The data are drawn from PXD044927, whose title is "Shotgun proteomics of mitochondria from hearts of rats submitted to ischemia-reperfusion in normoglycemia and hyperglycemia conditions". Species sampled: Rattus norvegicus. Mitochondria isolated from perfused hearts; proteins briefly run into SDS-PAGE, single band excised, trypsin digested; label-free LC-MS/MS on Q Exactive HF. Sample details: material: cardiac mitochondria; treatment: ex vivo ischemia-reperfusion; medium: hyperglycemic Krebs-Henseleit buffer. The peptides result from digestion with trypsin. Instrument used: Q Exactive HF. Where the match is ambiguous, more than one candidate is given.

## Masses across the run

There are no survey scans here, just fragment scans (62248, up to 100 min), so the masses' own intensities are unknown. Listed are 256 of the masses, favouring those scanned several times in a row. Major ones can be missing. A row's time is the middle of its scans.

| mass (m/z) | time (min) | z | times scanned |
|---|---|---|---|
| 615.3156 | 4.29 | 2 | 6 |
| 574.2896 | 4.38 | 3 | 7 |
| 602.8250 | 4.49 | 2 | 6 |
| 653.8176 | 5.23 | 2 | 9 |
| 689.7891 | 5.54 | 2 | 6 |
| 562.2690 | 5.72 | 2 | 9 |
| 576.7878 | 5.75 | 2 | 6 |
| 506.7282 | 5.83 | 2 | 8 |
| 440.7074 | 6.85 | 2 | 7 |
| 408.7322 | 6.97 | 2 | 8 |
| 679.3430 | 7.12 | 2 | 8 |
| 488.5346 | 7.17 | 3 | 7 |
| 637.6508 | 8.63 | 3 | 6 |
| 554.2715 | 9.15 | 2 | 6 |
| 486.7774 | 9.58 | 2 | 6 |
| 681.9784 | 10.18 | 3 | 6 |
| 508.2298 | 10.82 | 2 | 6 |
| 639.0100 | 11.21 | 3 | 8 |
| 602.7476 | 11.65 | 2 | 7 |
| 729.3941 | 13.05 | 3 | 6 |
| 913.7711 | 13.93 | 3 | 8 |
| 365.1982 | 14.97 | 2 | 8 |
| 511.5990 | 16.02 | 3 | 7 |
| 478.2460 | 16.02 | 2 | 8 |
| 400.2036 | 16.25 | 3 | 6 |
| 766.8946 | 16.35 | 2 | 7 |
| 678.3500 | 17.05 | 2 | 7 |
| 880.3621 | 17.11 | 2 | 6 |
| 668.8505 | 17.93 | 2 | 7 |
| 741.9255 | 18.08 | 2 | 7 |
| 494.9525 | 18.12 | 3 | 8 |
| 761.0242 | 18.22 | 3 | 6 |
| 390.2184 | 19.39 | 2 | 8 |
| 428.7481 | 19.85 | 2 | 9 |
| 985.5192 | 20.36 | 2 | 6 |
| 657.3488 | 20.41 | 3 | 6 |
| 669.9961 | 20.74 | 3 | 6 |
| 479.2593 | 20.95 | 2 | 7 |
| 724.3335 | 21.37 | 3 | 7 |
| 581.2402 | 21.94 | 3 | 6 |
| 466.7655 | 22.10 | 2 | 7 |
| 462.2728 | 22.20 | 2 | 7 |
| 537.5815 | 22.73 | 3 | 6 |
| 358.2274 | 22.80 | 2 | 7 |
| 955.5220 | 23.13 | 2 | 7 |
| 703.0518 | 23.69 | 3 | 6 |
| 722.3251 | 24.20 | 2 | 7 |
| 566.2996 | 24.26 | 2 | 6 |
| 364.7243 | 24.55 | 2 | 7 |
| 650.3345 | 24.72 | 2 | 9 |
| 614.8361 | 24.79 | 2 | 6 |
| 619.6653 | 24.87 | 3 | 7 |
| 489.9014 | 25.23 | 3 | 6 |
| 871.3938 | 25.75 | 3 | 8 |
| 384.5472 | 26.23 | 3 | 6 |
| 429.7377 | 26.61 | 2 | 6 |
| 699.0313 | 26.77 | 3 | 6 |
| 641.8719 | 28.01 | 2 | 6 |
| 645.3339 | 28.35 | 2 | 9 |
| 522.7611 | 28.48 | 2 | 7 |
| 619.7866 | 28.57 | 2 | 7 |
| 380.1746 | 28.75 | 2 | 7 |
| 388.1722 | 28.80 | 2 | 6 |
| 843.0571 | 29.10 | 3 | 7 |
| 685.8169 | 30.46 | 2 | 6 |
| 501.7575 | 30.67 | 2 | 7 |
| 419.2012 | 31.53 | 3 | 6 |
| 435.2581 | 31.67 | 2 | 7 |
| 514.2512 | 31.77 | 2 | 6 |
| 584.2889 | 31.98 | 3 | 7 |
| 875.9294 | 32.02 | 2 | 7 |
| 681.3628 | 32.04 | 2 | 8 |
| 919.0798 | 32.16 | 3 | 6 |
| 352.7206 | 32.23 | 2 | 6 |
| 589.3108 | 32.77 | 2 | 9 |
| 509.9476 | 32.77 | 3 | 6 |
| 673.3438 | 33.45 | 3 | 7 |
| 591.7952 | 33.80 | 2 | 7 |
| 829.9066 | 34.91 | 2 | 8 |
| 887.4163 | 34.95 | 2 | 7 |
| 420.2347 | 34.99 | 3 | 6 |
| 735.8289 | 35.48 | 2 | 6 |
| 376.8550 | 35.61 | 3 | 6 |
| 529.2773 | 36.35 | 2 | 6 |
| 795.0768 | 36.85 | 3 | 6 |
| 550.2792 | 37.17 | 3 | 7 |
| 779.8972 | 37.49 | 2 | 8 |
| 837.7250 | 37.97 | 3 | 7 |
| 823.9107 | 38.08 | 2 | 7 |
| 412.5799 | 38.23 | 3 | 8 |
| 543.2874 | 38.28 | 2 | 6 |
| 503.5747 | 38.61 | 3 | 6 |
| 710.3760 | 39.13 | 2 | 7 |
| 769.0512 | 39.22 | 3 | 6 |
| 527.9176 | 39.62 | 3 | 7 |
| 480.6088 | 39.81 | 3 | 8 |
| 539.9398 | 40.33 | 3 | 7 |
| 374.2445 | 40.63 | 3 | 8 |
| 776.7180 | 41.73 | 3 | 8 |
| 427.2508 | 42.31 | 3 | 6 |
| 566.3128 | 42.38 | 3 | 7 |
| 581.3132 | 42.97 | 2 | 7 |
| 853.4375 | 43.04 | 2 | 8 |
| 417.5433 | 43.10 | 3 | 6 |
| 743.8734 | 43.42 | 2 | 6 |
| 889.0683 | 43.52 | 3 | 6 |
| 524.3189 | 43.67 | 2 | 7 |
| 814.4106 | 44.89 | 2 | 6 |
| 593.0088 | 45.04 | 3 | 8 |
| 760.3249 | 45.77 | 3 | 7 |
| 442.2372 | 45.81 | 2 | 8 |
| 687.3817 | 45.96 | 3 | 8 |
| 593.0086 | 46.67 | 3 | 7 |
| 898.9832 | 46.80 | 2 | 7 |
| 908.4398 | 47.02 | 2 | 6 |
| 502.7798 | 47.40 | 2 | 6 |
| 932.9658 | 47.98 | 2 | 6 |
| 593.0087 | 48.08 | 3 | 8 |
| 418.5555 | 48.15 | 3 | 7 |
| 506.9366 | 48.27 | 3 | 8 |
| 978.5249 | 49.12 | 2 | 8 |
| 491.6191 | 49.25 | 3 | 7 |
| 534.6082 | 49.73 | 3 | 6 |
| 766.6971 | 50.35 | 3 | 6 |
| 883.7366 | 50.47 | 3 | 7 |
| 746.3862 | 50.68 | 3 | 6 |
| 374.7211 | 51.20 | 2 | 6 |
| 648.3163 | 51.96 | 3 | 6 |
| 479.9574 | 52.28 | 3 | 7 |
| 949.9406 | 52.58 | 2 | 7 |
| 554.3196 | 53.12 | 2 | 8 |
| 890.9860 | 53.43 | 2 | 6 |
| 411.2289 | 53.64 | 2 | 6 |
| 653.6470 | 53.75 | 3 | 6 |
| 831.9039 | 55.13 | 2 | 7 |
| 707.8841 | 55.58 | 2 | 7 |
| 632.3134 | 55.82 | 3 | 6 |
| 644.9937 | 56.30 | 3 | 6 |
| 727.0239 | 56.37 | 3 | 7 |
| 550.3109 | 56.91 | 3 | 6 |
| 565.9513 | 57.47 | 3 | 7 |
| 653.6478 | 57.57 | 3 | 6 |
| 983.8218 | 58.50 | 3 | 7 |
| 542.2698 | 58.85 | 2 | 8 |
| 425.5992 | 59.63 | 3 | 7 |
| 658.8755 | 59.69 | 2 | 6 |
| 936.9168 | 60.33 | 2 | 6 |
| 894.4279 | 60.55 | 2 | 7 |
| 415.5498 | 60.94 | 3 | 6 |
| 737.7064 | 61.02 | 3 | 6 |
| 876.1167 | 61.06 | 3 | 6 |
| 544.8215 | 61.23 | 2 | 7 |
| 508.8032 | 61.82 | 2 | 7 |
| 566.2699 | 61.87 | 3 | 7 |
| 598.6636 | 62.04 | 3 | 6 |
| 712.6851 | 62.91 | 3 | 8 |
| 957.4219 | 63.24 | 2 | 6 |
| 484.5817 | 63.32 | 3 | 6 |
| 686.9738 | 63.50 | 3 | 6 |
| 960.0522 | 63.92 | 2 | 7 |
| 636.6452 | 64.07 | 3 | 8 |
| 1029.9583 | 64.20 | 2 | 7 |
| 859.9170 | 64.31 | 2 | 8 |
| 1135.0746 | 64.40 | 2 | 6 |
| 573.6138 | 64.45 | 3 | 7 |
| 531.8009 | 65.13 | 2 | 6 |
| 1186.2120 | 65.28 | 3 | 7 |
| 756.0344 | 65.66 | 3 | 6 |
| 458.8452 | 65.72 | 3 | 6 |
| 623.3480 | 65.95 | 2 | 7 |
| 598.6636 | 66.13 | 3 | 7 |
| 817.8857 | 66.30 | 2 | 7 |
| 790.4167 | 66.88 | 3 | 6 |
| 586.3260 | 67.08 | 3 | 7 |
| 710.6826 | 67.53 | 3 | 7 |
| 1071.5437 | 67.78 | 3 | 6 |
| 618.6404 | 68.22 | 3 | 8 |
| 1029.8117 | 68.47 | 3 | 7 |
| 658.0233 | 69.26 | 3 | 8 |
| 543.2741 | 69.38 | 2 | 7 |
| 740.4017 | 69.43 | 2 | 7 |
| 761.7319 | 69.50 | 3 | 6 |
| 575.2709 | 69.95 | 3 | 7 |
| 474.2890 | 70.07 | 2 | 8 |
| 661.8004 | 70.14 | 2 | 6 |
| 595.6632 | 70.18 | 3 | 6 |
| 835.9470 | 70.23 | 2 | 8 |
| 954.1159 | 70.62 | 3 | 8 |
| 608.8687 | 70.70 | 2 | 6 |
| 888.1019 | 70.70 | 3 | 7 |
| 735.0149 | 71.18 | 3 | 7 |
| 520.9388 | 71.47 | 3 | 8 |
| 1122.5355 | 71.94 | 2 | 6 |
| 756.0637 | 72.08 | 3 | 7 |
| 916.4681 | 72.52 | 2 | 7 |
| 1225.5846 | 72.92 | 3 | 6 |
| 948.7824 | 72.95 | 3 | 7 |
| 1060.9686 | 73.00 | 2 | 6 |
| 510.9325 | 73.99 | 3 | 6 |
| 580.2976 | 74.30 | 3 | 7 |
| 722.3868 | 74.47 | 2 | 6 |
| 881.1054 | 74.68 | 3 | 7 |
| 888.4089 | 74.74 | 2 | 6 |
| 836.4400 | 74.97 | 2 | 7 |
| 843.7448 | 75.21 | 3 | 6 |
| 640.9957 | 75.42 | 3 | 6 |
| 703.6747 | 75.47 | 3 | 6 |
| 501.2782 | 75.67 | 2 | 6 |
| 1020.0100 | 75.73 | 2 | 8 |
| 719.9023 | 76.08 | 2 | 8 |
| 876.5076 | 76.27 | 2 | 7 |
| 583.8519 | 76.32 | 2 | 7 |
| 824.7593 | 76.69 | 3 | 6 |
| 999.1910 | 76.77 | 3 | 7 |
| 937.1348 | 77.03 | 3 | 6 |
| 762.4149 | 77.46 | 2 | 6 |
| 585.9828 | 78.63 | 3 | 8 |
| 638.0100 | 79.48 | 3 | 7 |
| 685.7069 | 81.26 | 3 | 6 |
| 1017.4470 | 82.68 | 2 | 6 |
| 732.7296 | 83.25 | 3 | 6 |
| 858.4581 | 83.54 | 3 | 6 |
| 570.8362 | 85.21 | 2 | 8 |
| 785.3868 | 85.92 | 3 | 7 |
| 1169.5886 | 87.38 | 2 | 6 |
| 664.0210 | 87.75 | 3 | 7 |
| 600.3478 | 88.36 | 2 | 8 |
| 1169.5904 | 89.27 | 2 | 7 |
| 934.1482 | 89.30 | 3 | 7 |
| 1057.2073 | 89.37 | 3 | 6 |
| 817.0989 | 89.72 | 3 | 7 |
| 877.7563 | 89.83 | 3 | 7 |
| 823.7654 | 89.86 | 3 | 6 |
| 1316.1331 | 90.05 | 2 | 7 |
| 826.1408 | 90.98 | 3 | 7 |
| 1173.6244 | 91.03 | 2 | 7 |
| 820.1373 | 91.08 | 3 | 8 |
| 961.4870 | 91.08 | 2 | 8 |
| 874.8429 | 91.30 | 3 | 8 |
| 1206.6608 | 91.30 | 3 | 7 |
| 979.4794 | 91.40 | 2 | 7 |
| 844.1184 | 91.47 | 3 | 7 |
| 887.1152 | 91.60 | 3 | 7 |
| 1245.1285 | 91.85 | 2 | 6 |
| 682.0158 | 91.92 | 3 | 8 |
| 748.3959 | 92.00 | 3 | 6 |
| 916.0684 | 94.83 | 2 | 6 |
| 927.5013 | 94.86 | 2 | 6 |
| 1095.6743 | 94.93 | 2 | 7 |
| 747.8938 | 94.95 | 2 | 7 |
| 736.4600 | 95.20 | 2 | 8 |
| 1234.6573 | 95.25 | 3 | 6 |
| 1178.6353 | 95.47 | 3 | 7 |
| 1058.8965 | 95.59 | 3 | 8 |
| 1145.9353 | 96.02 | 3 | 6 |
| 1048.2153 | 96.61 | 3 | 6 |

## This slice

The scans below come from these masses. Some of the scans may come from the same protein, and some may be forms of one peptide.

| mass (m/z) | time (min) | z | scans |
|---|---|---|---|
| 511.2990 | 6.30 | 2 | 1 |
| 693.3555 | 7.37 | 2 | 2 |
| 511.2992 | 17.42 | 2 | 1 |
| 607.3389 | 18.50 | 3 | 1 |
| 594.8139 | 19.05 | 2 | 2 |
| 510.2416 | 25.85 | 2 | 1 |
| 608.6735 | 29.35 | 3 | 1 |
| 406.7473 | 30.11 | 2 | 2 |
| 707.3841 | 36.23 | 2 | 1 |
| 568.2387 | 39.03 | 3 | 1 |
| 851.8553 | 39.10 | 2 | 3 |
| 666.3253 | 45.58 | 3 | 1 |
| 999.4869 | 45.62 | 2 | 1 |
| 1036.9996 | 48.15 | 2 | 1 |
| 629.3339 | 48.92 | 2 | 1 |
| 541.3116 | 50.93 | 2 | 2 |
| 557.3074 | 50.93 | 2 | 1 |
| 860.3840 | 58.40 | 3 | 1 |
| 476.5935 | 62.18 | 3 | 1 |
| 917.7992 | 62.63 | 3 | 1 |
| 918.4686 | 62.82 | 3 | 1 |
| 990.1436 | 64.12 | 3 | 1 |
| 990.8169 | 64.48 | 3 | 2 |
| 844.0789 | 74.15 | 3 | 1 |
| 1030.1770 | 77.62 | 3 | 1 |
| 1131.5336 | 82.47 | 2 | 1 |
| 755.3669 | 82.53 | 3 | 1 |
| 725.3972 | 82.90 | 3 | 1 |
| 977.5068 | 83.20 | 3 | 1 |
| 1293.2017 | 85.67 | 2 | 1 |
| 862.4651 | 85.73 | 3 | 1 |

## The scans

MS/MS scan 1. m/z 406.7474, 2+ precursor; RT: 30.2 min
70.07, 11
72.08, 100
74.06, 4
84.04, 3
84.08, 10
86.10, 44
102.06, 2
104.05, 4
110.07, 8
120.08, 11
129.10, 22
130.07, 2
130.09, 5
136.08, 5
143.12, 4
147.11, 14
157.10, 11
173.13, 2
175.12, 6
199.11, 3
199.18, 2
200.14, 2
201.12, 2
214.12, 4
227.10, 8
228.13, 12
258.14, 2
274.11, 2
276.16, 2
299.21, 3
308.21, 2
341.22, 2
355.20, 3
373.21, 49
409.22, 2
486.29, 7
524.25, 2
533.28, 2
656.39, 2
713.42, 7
Hits:
  VGGILPEK (confidence 99%)
From: Heparan sulfate proteoglycan 2 (Hspg2, F1LTJ5)
Fragment ions: P immonium = 70.07, V immonium = 72.08, E-H2O immonium = 84.04, K-NH3 immonium = 84.08, L/I immonium = 86.10, E immonium = 102.06, a2 = 129.10, y1-NH3 = 130.09, y1 = 147.11, b2 = 157.10, internal PE-CO = 199.11, b3 = 214.12, internal PE = 227.10, internal GGI = 228.13, y2-H2O = 258.14, y2 = 276.16, internal GGIL = 341.22, y3-H2O = 355.20, y3 = 373.21, y4 = 486.29, y6 = 656.39, y7 = 713.42

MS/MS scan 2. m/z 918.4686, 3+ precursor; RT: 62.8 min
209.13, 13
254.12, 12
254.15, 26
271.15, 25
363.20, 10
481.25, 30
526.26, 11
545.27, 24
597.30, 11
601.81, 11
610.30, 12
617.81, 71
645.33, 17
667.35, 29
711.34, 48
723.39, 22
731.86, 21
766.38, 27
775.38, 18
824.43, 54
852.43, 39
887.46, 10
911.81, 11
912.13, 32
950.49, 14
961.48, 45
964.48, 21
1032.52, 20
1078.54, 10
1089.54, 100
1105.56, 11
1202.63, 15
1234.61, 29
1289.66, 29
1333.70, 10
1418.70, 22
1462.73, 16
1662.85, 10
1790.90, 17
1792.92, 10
Hits:
  NKNNNNKHSKPWSQLC(nem)ILQGFR as its M+2 isotope (confidence 55%)
From: RCG29381 (rCG_29381, A6K964), if the peptide is right
Fragment ions: y7^2+ = 481.25, b9^2+ = 526.26, y9^2+ = 601.81, y10^2+ = 645.33, b12^2+ = 731.86, b13-H2O^2+ = 766.38, b13^2+ = 775.38, b15-NH3^2+ = 887.46, prec-H2O^3+ = 911.81, prec-NH3^3+ = 912.13, y7 = 961.48, b8 = 964.48, y9 = 1202.63, y10 = 1289.66, b12 = 1462.73, b15 = 1790.90

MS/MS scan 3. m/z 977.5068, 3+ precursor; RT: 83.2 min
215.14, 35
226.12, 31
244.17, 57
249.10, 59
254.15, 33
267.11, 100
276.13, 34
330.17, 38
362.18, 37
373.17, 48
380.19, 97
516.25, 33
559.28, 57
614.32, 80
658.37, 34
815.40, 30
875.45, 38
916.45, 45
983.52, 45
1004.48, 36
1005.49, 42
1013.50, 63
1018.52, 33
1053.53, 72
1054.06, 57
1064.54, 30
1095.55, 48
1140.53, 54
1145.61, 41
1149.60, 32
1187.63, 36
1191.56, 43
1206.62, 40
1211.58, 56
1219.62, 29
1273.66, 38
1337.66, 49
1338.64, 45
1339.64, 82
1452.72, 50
Hits:
  EHLLM(ox)ALAGIDALLIQASHTQQPAESR as its M+1 isotope (confidence 85%)
  EHLLM(ox)ALAGIDALLIQ(deam)ASHTQQPAESR (confidence 5%)
Either deamidation, or the instrument picked a heavier isotope.
From: Heparan sulfate proteoglycan 2 (Hspg2, F1LTJ5)
Fragment ions (best match): internal QP = 226.12, b2-H2O = 249.10, b2 = 267.11, b3-H2O = 362.18, b3 = 380.19, y5 = 559.28, y7 = 815.40, y8 = 916.45, y10 = 1140.53, y22^2+ = 1145.61, y11 = 1211.58, y12 = 1339.64, y13 = 1452.72

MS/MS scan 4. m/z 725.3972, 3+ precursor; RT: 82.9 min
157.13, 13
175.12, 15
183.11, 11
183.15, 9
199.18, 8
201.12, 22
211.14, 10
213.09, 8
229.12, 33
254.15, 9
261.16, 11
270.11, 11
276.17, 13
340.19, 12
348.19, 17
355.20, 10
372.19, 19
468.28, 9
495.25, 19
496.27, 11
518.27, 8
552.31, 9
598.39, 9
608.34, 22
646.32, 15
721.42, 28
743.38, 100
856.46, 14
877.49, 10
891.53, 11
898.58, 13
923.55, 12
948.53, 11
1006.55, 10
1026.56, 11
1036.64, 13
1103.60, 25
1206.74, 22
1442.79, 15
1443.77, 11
Hits:
  LDVEFKPLEPDGILLFSGGK (confidence 99%)
From: Heparan sulfate proteoglycan 2 (Hspg2, F1LTJ5)
Fragment ions: a2 = 201.12, b2 = 229.12, y3 = 261.16, internal PDG = 270.11, internal PLE = 340.19, y4 = 348.19, internal KPLE = 468.28, y5 = 495.25, y11^2+ = 552.31, y6 = 608.34, y7 = 721.42, y9 = 891.53, y10 = 1006.55, y11 = 1103.60, y14 = 1442.79

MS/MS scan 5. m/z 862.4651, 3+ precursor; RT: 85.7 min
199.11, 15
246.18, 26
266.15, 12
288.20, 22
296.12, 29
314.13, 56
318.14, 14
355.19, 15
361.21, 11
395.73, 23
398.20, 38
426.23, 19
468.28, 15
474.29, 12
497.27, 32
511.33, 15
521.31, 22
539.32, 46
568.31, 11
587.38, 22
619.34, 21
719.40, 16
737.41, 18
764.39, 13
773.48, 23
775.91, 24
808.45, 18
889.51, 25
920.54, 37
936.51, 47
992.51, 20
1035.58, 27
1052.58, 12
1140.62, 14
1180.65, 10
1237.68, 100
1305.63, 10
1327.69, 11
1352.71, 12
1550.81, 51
Hits:
  APSVALPTAQVPTDPGYFSVLLDVK (confidence 99%)
From: Heat shock protein beta-6 (Hspb6, P97541)
Fragment ions: internal PT = 199.11, y2 = 246.18, internal PTD-H2O = 296.12, internal PTD = 314.13, internal PGY = 318.14, b4 = 355.19, y3 = 361.21, internal PTAQ = 398.20, b5 = 426.23, internal PSVAL = 468.28, y4 = 474.29, internal PTAQV = 497.27, b6-H2O = 521.31, b6 = 539.32, y5 = 587.38, y11^2+ = 619.34, b8-H2O = 719.40, b8 = 737.41, y7 = 773.48, y14^2+ = 775.91, b9 = 808.45, y8 = 920.54, b10 = 936.51, b11 = 1035.58, y10 = 1140.62, y11 = 1237.68, y12 = 1352.71, y14 = 1550.81

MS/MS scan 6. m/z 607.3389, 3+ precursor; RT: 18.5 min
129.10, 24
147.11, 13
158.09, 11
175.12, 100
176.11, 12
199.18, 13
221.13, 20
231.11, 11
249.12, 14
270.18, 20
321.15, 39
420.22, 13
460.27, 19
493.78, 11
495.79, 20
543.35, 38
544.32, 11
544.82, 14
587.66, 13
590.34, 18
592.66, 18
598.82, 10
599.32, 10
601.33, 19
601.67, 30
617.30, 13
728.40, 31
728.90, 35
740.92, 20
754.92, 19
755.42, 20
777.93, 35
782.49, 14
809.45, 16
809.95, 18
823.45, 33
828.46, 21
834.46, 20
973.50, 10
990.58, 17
Hits:
  FTVTQRPRPGSAPLHR (confidence 90%)
From: Heparan sulfate proteoglycan 2 (Hspg2, F1LTJ5)
Fragment ions: y1-NH3 = 158.09, y1 = 175.12, a2 = 221.13, b2-H2O = 231.11, b2 = 249.12, b8^2+ = 493.78, y10^2+ = 544.32, y10^2+ iso1 = 544.82, prec-H2O^3+ = 601.33, prec-NH3^3+ = 601.67, y13-NH3^2+ = 728.40, y13-NH3^2+ iso1 = 728.90, b14^2+ = 754.92, b14^2+ iso1 = 755.42, y14-NH3^2+ = 777.93, b15^2+ = 823.45, y15-NH3^2+ = 828.46, y8 = 834.46, y9 = 990.58

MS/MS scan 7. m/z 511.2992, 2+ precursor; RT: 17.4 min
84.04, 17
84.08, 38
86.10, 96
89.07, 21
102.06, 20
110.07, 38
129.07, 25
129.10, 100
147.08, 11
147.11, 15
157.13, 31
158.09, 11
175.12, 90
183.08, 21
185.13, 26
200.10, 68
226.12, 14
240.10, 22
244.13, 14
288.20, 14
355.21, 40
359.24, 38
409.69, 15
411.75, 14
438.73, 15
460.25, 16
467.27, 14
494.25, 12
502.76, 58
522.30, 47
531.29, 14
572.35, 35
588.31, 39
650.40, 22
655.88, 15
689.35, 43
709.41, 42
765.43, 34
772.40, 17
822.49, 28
Hits:
  AQIHNGILR (confidence 99%)
From: Heparan sulfate proteoglycan 2 (Hspg2, F1LTJ5)
Fragment ions: Q-NH3 immonium = 84.04, L/I immonium = 86.10, H immonium = 110.07, y1-NH3 = 158.09, y1 = 175.12, b2-NH3 = 183.08, b2 = 200.10, y2 = 288.20, y6^2+ = 355.21, y7^2+ = 411.75, y8-NH3^2+ = 467.27, y5 = 572.35, y6 = 709.41, y7 = 822.49
Likely interfering peptide: LAM(ox)TGAGIDR, charge 2, m/z 510.76; its peaks: b2 = 185.13, y4 = 460.25, y5 = 531.29, y6 = 588.31, y7 = 689.35

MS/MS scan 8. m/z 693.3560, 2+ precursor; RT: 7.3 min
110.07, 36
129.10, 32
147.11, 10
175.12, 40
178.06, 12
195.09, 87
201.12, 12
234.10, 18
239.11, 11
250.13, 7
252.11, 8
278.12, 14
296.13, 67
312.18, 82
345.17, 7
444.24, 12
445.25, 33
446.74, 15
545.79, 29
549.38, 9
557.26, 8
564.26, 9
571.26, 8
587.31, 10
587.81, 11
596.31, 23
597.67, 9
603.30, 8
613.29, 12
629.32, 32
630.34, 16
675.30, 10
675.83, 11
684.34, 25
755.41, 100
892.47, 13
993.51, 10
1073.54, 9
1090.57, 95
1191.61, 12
Hits:
  GHTPTHPGALNQR (confidence 99%)
From: Heparan sulfate proteoglycan 2 (Hspg2, F1LTJ5)
Fragment ions: H immonium = 110.07, y1 = 175.12, b2 = 195.09, internal HT = 239.11, b3-H2O = 278.12, b3 = 296.13, y8^2+ = 446.74, y10^2+ = 545.79, y11-H2O^2+ = 587.31, y11-NH3^2+ = 587.81, y11^2+ = 596.31, b6-H2O = 613.29, prec-H2O^2+ = 684.34, y7 = 755.41, y8 = 892.47, y9 = 993.51, y10-NH3 = 1073.54, y10 = 1090.57, y11 = 1191.61

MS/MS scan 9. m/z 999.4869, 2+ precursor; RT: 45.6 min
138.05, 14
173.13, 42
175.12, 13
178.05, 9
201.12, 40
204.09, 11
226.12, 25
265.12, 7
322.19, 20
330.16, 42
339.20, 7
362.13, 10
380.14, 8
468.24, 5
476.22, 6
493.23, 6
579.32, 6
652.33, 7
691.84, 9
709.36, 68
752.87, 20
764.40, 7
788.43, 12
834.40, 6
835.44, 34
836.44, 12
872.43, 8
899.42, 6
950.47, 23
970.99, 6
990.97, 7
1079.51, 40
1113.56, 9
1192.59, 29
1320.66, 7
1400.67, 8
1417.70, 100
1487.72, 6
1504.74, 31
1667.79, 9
Hits:
  SIEYSPQLEDANAKEFR as its M+1 isotope (confidence 99%)
From: Heparan sulfate proteoglycan 2 (Hspg2, F1LTJ5)
Fragment ions: a2 = 173.13, y1 = 175.12, b2 = 201.12, internal PQ = 226.12, y2 = 322.19, b3 = 330.16, internal PQL = 339.20, internal EYS-H2O = 362.13, internal EYS = 380.14, b4 = 493.23, y4 = 579.32, y12^2+ = 709.36, y13^2+ = 752.87, y6 = 764.40, y14^2+ = 834.40, y7 = 835.44, y8 = 950.47, y9 = 1079.51, y10 = 1192.59, y11 = 1320.66, y12-NH3 = 1400.67, y12 = 1417.70, y13-NH3 = 1487.72, y13 = 1504.74, y14 = 1667.79

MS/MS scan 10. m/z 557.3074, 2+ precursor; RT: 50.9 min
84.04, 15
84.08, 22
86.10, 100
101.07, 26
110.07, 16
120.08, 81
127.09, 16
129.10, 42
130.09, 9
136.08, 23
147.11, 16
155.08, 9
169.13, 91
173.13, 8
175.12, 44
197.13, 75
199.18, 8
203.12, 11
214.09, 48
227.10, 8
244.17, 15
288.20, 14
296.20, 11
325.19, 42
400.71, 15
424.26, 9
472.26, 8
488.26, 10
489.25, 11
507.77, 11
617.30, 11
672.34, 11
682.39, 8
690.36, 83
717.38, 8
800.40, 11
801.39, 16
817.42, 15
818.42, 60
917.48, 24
Hits:
  VPVQPSW(diox)LR (confidence 85%)
From: Heat shock protein beta-6 (Hspb6, P97541)
Fragment ions: Q-NH3 immonium = 84.04, L/I immonium = 86.10, Q immonium = 101.07, a2 = 169.13, y1 = 175.12, b2 = 197.13, y2 = 288.20, b3 = 296.20, internal PVQ = 325.19, y6-H2O^2+ = 400.71, b4 = 424.26, y3-H2O = 488.26, y3-NH3 = 489.25, y8^2+ = 507.77, y5-H2O = 672.34, y5 = 690.36, y6-H2O = 800.40, y6-NH3 = 801.39, y6 = 818.42, y7 = 917.48

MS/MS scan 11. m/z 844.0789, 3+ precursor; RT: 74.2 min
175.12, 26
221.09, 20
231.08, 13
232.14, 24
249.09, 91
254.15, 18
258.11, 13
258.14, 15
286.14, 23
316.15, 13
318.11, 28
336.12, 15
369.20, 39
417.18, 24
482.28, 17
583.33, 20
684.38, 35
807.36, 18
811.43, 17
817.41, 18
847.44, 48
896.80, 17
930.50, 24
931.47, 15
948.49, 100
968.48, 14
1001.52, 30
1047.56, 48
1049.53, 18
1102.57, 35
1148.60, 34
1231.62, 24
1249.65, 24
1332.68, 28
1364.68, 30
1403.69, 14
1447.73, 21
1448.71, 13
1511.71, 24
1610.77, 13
Hits:
  M(ox)TSVGLSDIVM(ox)DTTVTYTTIHGR (confidence 99%)
From: Heparan sulfate proteoglycan 2 (Hspg2, F1LTJ5)
Fragment ions: y1 = 175.12, a2 = 221.09, b2-H2O = 231.08, y2 = 232.14, b2 = 249.09, internal GLS = 258.14, internal LSD = 316.15, b3-H2O = 318.11, b3 = 336.12, y3 = 369.20, b4-H2O = 417.18, y4 = 482.28, y5 = 583.33, y6 = 684.38, b8 = 807.36, y7 = 847.44, y8-NH3 = 931.47, y8 = 948.49, y9 = 1047.56, y10 = 1148.60, y11 = 1249.65, y12 = 1364.68, y13 = 1511.71, y14 = 1610.77
Likely interfering peptide: VGEATETALTC(nem)LVEK, charge 2, m/z 844.92; its peaks: b3 = 286.14, y6 = 817.41, y7 = 930.50, y10 = 1231.62, y11 = 1332.68

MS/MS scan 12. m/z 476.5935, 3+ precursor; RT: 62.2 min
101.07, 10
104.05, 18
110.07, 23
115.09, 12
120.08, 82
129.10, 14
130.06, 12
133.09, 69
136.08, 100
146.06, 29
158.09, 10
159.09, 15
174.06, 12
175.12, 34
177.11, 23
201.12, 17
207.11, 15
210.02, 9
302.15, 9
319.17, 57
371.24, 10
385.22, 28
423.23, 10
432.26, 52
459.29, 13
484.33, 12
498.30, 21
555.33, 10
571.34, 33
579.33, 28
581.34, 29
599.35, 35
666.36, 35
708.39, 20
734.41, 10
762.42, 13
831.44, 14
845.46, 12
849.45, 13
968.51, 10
Hits:
  RLDLTYSFLGSR (confidence 99%)
From: Heparan sulfate proteoglycan 2 (Hspg2, F1LTJ5)
Fragment ions: F immonium = 120.08, Y immonium = 136.08, y1-NH3 = 158.09, y1 = 175.12, y3-NH3 = 302.15, y3 = 319.17, b3 = 385.22, y4 = 432.26, b4 = 498.30, y5 = 579.33, b5-H2O = 581.34, b5 = 599.35, y6 = 666.36, b6 = 762.42, b7-H2O = 831.44, b7 = 849.45

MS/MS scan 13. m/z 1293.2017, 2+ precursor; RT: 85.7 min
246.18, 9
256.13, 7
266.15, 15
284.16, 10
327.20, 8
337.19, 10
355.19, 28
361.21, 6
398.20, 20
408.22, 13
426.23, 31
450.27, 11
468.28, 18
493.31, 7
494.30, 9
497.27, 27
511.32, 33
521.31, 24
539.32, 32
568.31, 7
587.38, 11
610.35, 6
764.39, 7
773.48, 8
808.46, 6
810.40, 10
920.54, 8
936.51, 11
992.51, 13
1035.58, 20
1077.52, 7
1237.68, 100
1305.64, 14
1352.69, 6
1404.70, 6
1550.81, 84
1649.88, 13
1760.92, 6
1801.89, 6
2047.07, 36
The same neutral mass as scan 5, in a different charge state and at about the same time. Shared peaks include scan 5's b11, y2, y3, y5, y7, y8, y11 and y14.
Hits:
  APSVALPTAQVPTDPGYFSVLLDVK (confidence 99%)
From: Heat shock protein beta-6 (Hspb6, P97541)
Fragment ions: y2 = 246.18, b3 = 256.13, internal PSV-H2O = 266.15, internal PSV = 284.16, a4 = 327.20, b4-H2O = 337.19, b4 = 355.19, y3 = 361.21, b5-H2O = 408.22, b5 = 426.23, internal PSVAL = 468.28, internal PTAQV = 497.27, a6 = 511.32, b6-H2O = 521.31, b6 = 539.32, y5 = 587.38, y7 = 773.48, b9 = 808.46, y8 = 920.54, b10 = 936.51, b11 = 1035.58, y11 = 1237.68, y14 = 1550.81, y15 = 1649.88, y16-NH3 = 1760.92, y19 = 2047.07

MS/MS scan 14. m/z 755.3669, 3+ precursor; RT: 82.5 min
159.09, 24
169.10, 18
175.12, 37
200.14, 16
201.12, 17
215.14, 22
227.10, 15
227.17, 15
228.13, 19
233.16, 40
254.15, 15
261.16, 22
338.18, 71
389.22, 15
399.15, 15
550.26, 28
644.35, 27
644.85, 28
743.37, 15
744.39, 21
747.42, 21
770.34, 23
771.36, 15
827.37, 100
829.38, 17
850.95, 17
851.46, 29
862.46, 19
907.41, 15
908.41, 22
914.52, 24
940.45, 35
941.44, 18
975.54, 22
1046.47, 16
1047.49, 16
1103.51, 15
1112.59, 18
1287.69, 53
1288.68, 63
Hits:
  FQGLDLNEELYLGGYPDYR as its M+2 isotope (confidence 90%)
From: Heparan sulfate proteoglycan 2 (Hspg2, F1LTJ5)
Fragment ions: y1 = 175.12, internal LGG = 228.13, y2 = 338.18, y4 = 550.26, y6 = 770.34, b7-NH3 = 771.36, y7 = 827.37, y8 = 940.45, b9 = 1046.47, y9 = 1103.51

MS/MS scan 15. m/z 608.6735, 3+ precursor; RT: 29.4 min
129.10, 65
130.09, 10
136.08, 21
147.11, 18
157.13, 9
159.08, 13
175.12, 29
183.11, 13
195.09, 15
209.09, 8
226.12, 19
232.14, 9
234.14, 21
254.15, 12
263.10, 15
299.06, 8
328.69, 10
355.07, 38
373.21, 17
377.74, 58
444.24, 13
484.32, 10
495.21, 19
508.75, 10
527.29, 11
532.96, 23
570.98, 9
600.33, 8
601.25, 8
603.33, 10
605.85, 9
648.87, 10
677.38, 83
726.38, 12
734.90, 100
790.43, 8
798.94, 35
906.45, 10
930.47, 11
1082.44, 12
Hits:
  LNKDGSLQVDGGRPVLR (confidence 90%)
From: Heparan sulfate proteoglycan 2 (Hspg2, F1LTJ5)
Fragment ions: y1 = 175.12, y7^2+ = 377.74, y4 = 484.32, y15^3+ = 532.96, y16^3+ = 570.98, y12^2+ = 648.87, y13^2+ = 677.38, y14-NH3^2+ = 726.38, y14^2+ = 734.90, y15-NH3^2+ = 790.43, y15^2+ = 798.94

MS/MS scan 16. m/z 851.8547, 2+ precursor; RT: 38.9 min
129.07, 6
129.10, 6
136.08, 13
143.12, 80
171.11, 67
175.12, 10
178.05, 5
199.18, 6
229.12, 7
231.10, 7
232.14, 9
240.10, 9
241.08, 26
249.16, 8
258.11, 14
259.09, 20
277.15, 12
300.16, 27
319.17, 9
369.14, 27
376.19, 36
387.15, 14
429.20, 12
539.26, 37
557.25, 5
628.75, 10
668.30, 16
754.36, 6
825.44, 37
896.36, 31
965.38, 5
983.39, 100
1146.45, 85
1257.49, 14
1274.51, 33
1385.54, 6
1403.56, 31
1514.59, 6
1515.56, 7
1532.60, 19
Hits:
  AVEEQYSC(nem)EYGSGR (confidence 99%)
From: Solute carrier family 25 member 3 (Slc25a3, A6IFV2)
Fragment ions: Y immonium = 136.08, a2 = 143.12, b2 = 171.11, y1 = 175.12, internal VE = 229.12, internal EE-CO = 231.10, y2 = 232.14, internal EQ-H2O = 240.10, internal EE-H2O = 241.08, internal EQ = 258.11, internal EE = 259.09, b3 = 300.16, y3 = 319.17, internal EEQ-H2O = 369.14, y4 = 376.19, internal EEQ = 387.15, b4 = 429.20, y5 = 539.26, b5 = 557.25, y10-H2O^2+ = 628.75, y6 = 668.30, y7 = 896.36, y8-H2O = 965.38, y8 = 983.39, y9 = 1146.45, y10-NH3 = 1257.49, y10 = 1274.51, y11-H2O = 1385.54, y11 = 1403.56, y12-H2O = 1514.59, y12-NH3 = 1515.56, y12 = 1532.60

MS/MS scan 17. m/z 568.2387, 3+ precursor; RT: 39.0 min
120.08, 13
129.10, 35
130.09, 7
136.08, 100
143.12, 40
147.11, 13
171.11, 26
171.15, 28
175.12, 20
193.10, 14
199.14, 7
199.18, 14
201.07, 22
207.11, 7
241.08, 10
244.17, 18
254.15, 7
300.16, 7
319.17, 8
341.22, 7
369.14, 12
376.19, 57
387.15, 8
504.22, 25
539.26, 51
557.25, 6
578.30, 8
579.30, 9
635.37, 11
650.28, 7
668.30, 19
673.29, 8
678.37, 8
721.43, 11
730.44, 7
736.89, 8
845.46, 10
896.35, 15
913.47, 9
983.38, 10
The same neutral mass as scan 16, at another charge and at about the same time. The peaks in common include that scan's b5, y1, y3, y4, y5, y6, y7 and y8.
Hits:
  AVEEQYSC(nem)EYGSGR (confidence 99%)
From: Solute carrier family 25 member 3 (Slc25a3, A6IFV2)
Fragment ions: Y immonium = 136.08, a2 = 143.12, b2 = 171.11, y1 = 175.12, b3 = 300.16, y3 = 319.17, internal EEQ-H2O = 369.14, y4 = 376.19, internal EEQ = 387.15, y5 = 539.26, b5 = 557.25, y6-H2O = 650.28, y6 = 668.30, y7 = 896.35, y8 = 983.38

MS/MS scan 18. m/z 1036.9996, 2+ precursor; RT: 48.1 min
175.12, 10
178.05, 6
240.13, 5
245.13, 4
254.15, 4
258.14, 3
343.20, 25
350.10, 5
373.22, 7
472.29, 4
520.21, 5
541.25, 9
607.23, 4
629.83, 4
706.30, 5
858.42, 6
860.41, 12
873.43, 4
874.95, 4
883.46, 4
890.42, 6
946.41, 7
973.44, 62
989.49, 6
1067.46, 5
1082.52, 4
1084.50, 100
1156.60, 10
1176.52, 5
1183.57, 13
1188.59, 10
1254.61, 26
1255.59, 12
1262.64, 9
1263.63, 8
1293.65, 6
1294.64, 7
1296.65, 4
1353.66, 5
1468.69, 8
Hits:
  LSGISM(ox)DVAVPENTGQDPAR (confidence 90%)
From: Heparan sulfate proteoglycan 2 (Hspg2, F1LTJ5)
Fragment ions: y1 = 175.12, b3-H2O = 240.13, b3 = 258.14, y3 = 343.20, internal SM(ox)D = 350.10, y8 = 858.42, b9 = 890.42, b10 = 989.49, y10-NH3 = 1067.46, y10 = 1084.50, y11 = 1183.57, y12 = 1254.61, y13 = 1353.66, y14 = 1468.69

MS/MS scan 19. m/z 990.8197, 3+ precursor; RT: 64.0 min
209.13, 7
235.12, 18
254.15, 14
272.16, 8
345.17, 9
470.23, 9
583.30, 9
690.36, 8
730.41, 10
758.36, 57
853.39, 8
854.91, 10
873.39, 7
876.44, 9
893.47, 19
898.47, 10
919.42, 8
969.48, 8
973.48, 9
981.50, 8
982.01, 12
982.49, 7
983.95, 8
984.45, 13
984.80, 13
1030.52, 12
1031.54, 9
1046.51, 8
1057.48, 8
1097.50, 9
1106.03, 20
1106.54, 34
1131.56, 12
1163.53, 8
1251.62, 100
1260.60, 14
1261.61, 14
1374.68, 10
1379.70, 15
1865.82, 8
Hits:
  LATDKNDPHLC(nem)DFIETHYLNEQVK as its M+2 isotope (confidence 90%)
From: Ferritin heavy chain (Fth1, P19132)
Fragment ions: internal TDK = 345.17, y6 = 730.41, b7 = 758.36, b14^2+ = 854.91, y7-NH3 = 876.44, y7 = 893.47, b15^2+ = 919.42, prec-NH3^3+ = 984.45, y8 = 1030.52, y17-NH3^2+ = 1097.50, y17^2+ = 1106.03, y17^2+ iso1 = 1106.54, y18^2+ = 1163.53

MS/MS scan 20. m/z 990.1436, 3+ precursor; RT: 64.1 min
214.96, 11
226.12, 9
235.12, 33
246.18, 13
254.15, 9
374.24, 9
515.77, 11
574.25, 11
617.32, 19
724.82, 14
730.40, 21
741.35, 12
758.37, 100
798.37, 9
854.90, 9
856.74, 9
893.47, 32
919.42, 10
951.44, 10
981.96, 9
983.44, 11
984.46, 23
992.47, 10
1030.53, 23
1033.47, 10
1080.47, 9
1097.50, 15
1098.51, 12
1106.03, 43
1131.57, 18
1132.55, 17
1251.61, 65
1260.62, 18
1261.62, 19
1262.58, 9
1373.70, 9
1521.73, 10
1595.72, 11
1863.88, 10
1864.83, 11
Hits:
  LATDKNDPHLC(nem)DFIETHYLNEQVK (confidence 99%)
From: Ferritin heavy chain (Fth1, P19132)
Fragment ions: internal PH = 235.12, y2 = 246.18, y3 = 374.24, y8^2+ = 515.77, y5 = 617.32, b12^2+ = 724.82, y6 = 730.40, b7-NH3 = 741.35, b7 = 758.37, b13^2+ = 798.37, b14^2+ = 854.90, y7 = 893.47, b15^2+ = 919.42, prec-NH3^3+ = 984.46, b9 = 992.47, y8 = 1030.53, y17-NH3^2+ = 1097.50, y17^2+ = 1106.03, y9 = 1131.57, y10 = 1260.62, y10 iso1 = 1261.62, y11 = 1373.70, b13 = 1595.72, y14 = 1863.88

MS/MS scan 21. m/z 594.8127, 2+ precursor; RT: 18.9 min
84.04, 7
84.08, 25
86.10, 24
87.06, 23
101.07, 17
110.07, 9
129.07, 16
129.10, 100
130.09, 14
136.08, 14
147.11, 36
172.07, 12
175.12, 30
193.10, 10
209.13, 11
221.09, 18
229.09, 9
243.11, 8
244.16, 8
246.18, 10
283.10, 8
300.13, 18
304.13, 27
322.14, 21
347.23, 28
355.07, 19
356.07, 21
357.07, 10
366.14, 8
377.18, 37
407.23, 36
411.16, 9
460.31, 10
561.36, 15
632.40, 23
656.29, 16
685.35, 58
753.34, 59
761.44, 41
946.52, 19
Hits:
  AGNGQEATITVK (confidence 99%)
From: Heparan sulfate proteoglycan 2 (Hspg2, F1LTJ5)
Fragment ions: E-H2O immonium = 84.04, K-NH3 immonium = 84.08, L/I immonium = 86.10, N immonium = 87.06, a2 = 101.07, b2 = 129.07, y1-H2O = 129.10, y1-NH3 = 130.09, y1 = 147.11, internal GNG = 229.09, b3 = 243.11, y2 = 246.18, b4-NH3 = 283.10, b4 = 300.13, y3 = 347.23, b5-NH3 = 411.16, y4 = 460.31, y5 = 561.36, y6 = 632.40, y7 = 761.44, y9 = 946.52

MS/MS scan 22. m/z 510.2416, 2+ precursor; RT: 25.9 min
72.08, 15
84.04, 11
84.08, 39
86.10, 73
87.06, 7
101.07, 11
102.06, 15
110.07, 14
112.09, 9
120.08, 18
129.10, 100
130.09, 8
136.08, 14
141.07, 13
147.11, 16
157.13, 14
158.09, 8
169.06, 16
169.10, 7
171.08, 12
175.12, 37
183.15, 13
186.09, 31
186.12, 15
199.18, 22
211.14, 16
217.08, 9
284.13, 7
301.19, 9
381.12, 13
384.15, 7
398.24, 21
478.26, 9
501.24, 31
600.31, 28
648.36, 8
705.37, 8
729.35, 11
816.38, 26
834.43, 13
Hits: not identified

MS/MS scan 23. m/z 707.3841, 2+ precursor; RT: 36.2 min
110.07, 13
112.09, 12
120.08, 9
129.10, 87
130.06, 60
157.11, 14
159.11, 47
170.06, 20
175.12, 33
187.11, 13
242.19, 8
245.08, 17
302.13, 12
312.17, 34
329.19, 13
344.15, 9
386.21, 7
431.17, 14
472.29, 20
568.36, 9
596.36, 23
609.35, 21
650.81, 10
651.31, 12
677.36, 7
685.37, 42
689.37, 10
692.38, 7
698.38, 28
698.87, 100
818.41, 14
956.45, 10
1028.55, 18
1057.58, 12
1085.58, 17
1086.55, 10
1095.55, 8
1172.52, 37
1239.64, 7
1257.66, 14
Hits:
  RASAPLPGFSTPGR (confidence 90%)
From: Heat shock protein beta-6 (Hspb6, P97541)
Fragment ions: R-NH3 immonium = 112.09, F immonium = 120.08, y1-H2O = 157.11, y1 = 175.12, y3-NH3 = 312.17, y3 = 329.19, b4 = 386.21, a6 = 568.36, b6 = 596.36, prec-H2O^2+ = 698.38, prec-NH3^2+ = 698.87, y8 = 818.41, y10 = 1028.55, a11 = 1057.58, b11 = 1085.58, b13 = 1239.64, y13 = 1257.66

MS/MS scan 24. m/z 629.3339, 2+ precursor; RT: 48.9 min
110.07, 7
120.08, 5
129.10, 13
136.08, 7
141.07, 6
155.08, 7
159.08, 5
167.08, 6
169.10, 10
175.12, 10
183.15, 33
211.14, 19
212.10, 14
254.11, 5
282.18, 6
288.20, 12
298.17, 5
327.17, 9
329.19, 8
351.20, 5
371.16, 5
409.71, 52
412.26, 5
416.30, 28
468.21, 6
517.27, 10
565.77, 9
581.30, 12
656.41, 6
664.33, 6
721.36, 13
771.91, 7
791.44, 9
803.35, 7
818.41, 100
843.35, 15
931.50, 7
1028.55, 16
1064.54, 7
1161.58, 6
Against scan 23, this peptide measures about 156.10 Da lighter. Shared peaks include that scan's y1, y3, y8 and y10.
Hits:
  ASAPLPGFSTPGR (confidence 99%)
From: Heat shock protein beta-6 (Hspb6, P97541)
Fragment ions: F immonium = 120.08, b2-H2O = 141.07, internal PG = 155.08, b2 = 159.08, internal AP = 169.10, y1 = 175.12, internal PL-CO = 183.15, internal PL = 211.14, b3-H2O = 212.10, internal APL = 282.18, b4 = 327.17, y3 = 329.19, y8^2+ = 409.71, y5 = 517.27, y6 = 664.33, y7 = 721.36, y8 = 818.41, y9 = 931.50, y10 = 1028.55

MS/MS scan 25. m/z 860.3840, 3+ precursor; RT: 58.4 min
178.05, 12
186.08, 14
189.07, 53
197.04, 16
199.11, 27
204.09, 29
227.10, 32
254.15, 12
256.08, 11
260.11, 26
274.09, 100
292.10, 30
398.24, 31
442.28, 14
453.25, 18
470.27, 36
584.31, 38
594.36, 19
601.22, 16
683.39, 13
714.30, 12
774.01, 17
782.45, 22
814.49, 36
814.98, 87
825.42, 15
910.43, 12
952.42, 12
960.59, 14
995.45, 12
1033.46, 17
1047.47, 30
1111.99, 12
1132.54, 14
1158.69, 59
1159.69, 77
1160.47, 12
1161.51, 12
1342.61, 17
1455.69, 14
Hits:
  MGAPESGMAEYLFDKHTLGHGDES (confidence 90%)
From: Ferritin heavy chain (Fth1, P19132)
Fragment ions: b2 = 189.07, b3 = 260.11, y6 = 601.22, y7 = 714.30, y21^3+ = 774.01, y9 = 952.42, y19^2+ = 1047.47, y20^2+ = 1111.99, y12 = 1342.61, y13 = 1455.69

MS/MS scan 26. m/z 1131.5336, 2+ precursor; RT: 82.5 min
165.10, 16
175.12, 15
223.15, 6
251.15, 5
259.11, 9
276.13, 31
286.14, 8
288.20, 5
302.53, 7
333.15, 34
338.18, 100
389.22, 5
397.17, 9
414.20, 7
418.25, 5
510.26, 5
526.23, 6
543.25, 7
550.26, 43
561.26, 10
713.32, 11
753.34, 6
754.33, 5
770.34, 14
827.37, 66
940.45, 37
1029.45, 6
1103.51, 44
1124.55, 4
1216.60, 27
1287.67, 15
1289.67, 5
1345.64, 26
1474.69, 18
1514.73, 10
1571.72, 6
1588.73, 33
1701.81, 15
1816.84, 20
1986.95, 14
Hits:
  FQGLDLNEELYLGGYPDYR (confidence 90%)
From: Heparan sulfate proteoglycan 2 (Hspg2, F1LTJ5)
Fragment ions: y1 = 175.12, b2-NH3 = 259.11, b2 = 276.13, internal GLD = 286.14, b3 = 333.15, y2 = 338.18, internal QGLD = 414.20, b5-H2O = 543.25, y4 = 550.26, b5 = 561.26, y5 = 713.32, y6 = 770.34, y7 = 827.37, y8 = 940.45, b9-NH3 = 1029.45, y9 = 1103.51, y10 = 1216.60, y11 = 1345.64, y12 = 1474.69, y13 = 1588.73, y14 = 1701.81, y15 = 1816.84, y17 = 1986.95

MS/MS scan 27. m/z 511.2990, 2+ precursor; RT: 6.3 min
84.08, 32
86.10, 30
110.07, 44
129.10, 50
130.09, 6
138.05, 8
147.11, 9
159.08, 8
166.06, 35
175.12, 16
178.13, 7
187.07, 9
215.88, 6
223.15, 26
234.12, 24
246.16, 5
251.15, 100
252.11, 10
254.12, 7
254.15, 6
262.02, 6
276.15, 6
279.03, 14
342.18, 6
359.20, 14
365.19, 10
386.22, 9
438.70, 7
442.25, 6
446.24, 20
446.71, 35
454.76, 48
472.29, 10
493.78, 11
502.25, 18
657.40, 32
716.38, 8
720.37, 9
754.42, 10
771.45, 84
Hits:
  LHNGKLPSR (confidence 99%)
From: Heparan sulfate proteoglycan 2 (Hspg2, F1LTJ5)
Fragment ions: K-NH3 immonium = 84.08, L/I immonium = 86.10, H immonium = 110.07, y1 = 175.12, a2 = 223.15, b2 = 251.15, internal HN = 252.11, y3-NH3 = 342.18, y3 = 359.20, b3 = 365.19, y7^2+ = 386.22, y8-NH3^2+ = 446.24, y8^2+ = 454.76, y4 = 472.29, y6 = 657.40, y7-NH3 = 754.42, y7 = 771.45

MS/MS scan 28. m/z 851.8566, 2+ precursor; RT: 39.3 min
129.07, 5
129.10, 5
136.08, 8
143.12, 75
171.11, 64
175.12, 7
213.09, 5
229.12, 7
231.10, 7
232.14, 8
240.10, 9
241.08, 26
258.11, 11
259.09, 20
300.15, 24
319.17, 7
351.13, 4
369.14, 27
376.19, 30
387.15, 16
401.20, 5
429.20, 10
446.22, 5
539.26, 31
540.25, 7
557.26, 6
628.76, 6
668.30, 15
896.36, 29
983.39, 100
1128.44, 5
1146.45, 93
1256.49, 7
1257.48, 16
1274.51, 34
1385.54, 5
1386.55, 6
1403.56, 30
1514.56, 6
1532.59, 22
The same precursor as scan 16 and at about the same time. Shared peaks include that scan's y5, y6, y7, y8, y9, y10, y11 and y12.
Hits:
  AVEEQYSC(nem)EYGSGR (confidence 99%)
From: Solute carrier family 25 member 3 (Slc25a3, A6IFV2)
Fragment ions: Y immonium = 136.08, a2 = 143.12, b2 = 171.11, y1 = 175.12, internal VE = 229.12, internal EE-CO = 231.10, y2 = 232.14, internal EQ-H2O = 240.10, internal EE-H2O = 241.08, internal EQ = 258.11, internal EE = 259.09, b3 = 300.15, y3 = 319.17, internal EEQ-H2O = 369.14, y4 = 376.19, internal EEQ = 387.15, a4 = 401.20, b4 = 429.20, y5 = 539.26, b5 = 557.26, y10-H2O^2+ = 628.76, y6 = 668.30, y7 = 896.36, y8 = 983.39, y9-H2O = 1128.44, y9 = 1146.45, y10-NH3 = 1257.48, y10 = 1274.51, y11-H2O = 1385.54, y11-H2O iso1 = 1386.55, y11 = 1403.56, y12 = 1532.59

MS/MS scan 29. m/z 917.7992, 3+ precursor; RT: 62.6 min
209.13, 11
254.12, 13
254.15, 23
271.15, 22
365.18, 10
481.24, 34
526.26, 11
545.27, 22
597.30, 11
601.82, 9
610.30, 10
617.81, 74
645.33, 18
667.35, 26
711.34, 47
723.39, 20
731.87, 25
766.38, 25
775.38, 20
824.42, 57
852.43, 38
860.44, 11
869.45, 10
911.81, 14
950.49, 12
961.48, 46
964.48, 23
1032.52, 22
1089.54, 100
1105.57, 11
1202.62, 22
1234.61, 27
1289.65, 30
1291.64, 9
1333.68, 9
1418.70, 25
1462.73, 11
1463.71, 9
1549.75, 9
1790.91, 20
Hits:
  NKNNNNKHSKPWSQLC(nem)ILQGFR (confidence 60%)
From: RCG29381 (rCG_29381, A6K964), if the peptide is right
Fragment ions: y7^2+ = 481.24, b9^2+ = 526.26, y9^2+ = 601.82, y10^2+ = 645.33, b12^2+ = 731.87, b13-H2O^2+ = 766.38, b13^2+ = 775.38, prec-H2O^3+ = 911.81, y7 = 961.48, b8 = 964.48, y9 = 1202.62, y10 = 1289.65, b12 = 1462.73, b13 = 1549.75, b15 = 1790.91

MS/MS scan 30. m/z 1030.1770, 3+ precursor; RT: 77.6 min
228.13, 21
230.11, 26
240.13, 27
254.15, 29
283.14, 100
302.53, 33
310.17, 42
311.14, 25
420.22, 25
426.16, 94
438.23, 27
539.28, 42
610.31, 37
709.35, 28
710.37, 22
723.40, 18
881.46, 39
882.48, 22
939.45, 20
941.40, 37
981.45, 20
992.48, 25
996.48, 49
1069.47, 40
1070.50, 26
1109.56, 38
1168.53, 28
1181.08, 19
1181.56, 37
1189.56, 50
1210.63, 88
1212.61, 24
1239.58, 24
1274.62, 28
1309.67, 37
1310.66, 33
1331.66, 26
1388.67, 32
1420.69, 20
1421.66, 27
Hits: unassigned

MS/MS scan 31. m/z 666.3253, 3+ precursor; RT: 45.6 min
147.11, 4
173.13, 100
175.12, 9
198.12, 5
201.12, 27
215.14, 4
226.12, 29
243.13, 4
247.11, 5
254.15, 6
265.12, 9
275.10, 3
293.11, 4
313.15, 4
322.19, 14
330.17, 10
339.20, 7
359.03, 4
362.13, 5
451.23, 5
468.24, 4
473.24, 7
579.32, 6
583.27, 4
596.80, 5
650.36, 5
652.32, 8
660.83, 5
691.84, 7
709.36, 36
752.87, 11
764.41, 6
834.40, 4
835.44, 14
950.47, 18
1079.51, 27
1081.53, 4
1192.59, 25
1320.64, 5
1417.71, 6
Hits:
  SIEYSPQLEDANAKEFR (confidence 99%)
From: Heparan sulfate proteoglycan 2 (Hspg2, F1LTJ5)
Fragment ions: a2 = 173.13, y1 = 175.12, b2 = 201.12, internal IE-CO = 215.14, y3^2+ = 226.12, internal IE = 243.13, internal EY-CO = 265.12, internal EY-H2O = 275.10, internal EY = 293.11, internal SPQ = 313.15, y2 = 322.19, b3 = 330.17, internal PQL = 339.20, y3 = 451.23, y4 = 579.32, internal PQLED = 583.27, y10^2+ = 596.80, y5 = 650.36, y11-NH3^2+ = 652.32, y11^2+ = 660.83, y12^2+ = 709.36, y13^2+ = 752.87, y6 = 764.41, y14^2+ = 834.40, y7 = 835.44, y8 = 950.47, y9 = 1079.51, y10 = 1192.59, y11 = 1320.64, y12 = 1417.71

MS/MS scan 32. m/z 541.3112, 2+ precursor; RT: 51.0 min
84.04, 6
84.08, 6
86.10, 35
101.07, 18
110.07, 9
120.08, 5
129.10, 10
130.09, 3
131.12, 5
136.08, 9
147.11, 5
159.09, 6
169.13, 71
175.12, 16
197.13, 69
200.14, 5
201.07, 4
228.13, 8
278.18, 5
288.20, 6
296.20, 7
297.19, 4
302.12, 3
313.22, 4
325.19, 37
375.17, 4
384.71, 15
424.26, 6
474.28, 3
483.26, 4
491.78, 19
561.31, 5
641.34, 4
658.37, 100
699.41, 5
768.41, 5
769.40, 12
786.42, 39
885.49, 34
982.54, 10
Relative to scan 10, the neutral mass is about 31.99 Da lighter. Shared peaks include scan 10's b2, b3, b4, y1 and y2. Moved by the same mass, divided by the ion's charge: that scan's y5 to 658.37, y6 to 786.42, y7 to 885.49, y8^2+ to 491.78.
Hits:
  VPVQPSWLR (confidence 99%)
From: Heat shock protein beta-6 (Hspb6, P97541)
Fragment ions: Q-NH3 immonium = 84.04, L/I immonium = 86.10, Q immonium = 101.07, W immonium = 159.09, a2 = 169.13, y1 = 175.12, b2 = 197.13, internal VQ-CO = 200.14, internal VQ = 228.13, b3-H2O = 278.18, y2 = 288.20, b3 = 296.20, internal PVQ = 325.19, y6-H2O^2+ = 384.71, b4 = 424.26, y3 = 474.28, y8-NH3^2+ = 483.26, y8^2+ = 491.78, y4 = 561.31, y5-NH3 = 641.34, y5 = 658.37, y6-H2O = 768.41, y6-NH3 = 769.40, y6 = 786.42, y7 = 885.49, y8 = 982.54

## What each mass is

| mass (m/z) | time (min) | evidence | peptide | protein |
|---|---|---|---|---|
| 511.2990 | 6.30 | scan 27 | LHNGKLPSR | Hspg2 |
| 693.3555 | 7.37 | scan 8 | GHTPTHPGALNQR | Hspg2 |
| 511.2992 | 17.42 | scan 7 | AQIHNGILR | Hspg2 |
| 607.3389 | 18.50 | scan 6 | FTVTQRPRPGSAPLHR | Hspg2 |
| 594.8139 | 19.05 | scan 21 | AGNGQEATITVK | Hspg2 |
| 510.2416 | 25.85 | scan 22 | not assigned | - |
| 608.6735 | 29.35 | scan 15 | LNKDGSLQVDGGRPVLR | Hspg2 |
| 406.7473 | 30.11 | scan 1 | VGGILPEK | Hspg2 |
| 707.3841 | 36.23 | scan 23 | RASAPLPGFSTPGR | Hspb6 |
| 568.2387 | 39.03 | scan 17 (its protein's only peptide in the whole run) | AVEEQYSC(nem)EYGSGR | Slc25a3 (rests on one peptide) |
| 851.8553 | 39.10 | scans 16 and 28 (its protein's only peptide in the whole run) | AVEEQYSC(nem)EYGSGR | Slc25a3 (rests on one peptide) |
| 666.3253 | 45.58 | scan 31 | SIEYSPQLEDANAKEFR | Hspg2 |
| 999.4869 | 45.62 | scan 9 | SIEYSPQLEDANAKEFR as its M+1 isotope | Hspg2 |
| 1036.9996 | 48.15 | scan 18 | LSGISM(ox)DVAVPENTGQDPAR | Hspg2 |
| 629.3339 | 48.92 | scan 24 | ASAPLPGFSTPGR | Hspb6 |
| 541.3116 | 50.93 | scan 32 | VPVQPSWLR | Hspb6 |
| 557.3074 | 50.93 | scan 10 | VPVQPSW(diox)LR | Hspb6 |
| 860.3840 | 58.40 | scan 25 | MGAPESGMAEYLFDKHTLGHGDES | Fth1 |
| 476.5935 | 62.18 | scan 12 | RLDLTYSFLGSR | Hspg2 |
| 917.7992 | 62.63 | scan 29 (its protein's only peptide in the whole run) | NKNNNNKHSKPWSQLC(nem)ILQGFR (uncertain) | RCG29381 (A6K964), if the peptide is right (rests on one peptide) |
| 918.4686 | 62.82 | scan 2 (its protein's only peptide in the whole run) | NKNNNNKHSKPWSQLC(nem)ILQGFR as its M+2 isotope (uncertain) | RCG29381 (A6K964), if the peptide is right (rests on one peptide) |
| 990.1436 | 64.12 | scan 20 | LATDKNDPHLC(nem)DFIETHYLNEQVK | Fth1 |
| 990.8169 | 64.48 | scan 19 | LATDKNDPHLC(nem)DFIETHYLNEQVK as its M+2 isotope | Fth1 |
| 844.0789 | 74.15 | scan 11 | M(ox)TSVGLSDIVM(ox)DTTVTYTTIHGR | Hspg2 |
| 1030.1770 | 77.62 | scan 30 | not assigned | - |
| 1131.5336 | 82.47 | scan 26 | FQGLDLNEELYLGGYPDYR | Hspg2 |
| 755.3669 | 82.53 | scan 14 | FQGLDLNEELYLGGYPDYR as its M+2 isotope | Hspg2 |
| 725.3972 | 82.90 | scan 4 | LDVEFKPLEPDGILLFSGGK | Hspg2 |
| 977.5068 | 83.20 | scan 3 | EHLLM(ox)ALAGIDALLIQASHTQQPAESR as its M+1 isotope | Hspg2 |
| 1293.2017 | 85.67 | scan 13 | APSVALPTAQVPTDPGYFSVLLDVK | Hspb6 |
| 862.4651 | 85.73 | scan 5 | APSVALPTAQVPTDPGYFSVLLDVK | Hspb6 |

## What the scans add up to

- Scans 1, 3, 4, 6, 7, 8, 9, 11, 12, 14, 15, 18, 21, 26, 27 and 31: 14 peptides of Heparan sulfate proteoglycan 2 (Hspg2, F1LTJ5). These scans cover residues 93-109, 664-676, 718-740, 1027-1042, 1091-1137, 1824-1832, 1926-1934, 2329-2340, 3347-3354, 3805-3823, 3971-3990, 4039-4055 and 4104-4115 of its 4408 residues.
- Scans 5, 10, 13, 23, 24 and 32: 4 peptides of Heat shock protein beta-6 (Hspb6, P97541). These scans cover residues 5-27 and 57-81 of its 162 residues.
- Scans 19, 20 and 25: 2 peptides of Ferritin heavy chain (Fth1, P19132). These scans cover residues 121-144 and 159-182 of its 182 residues.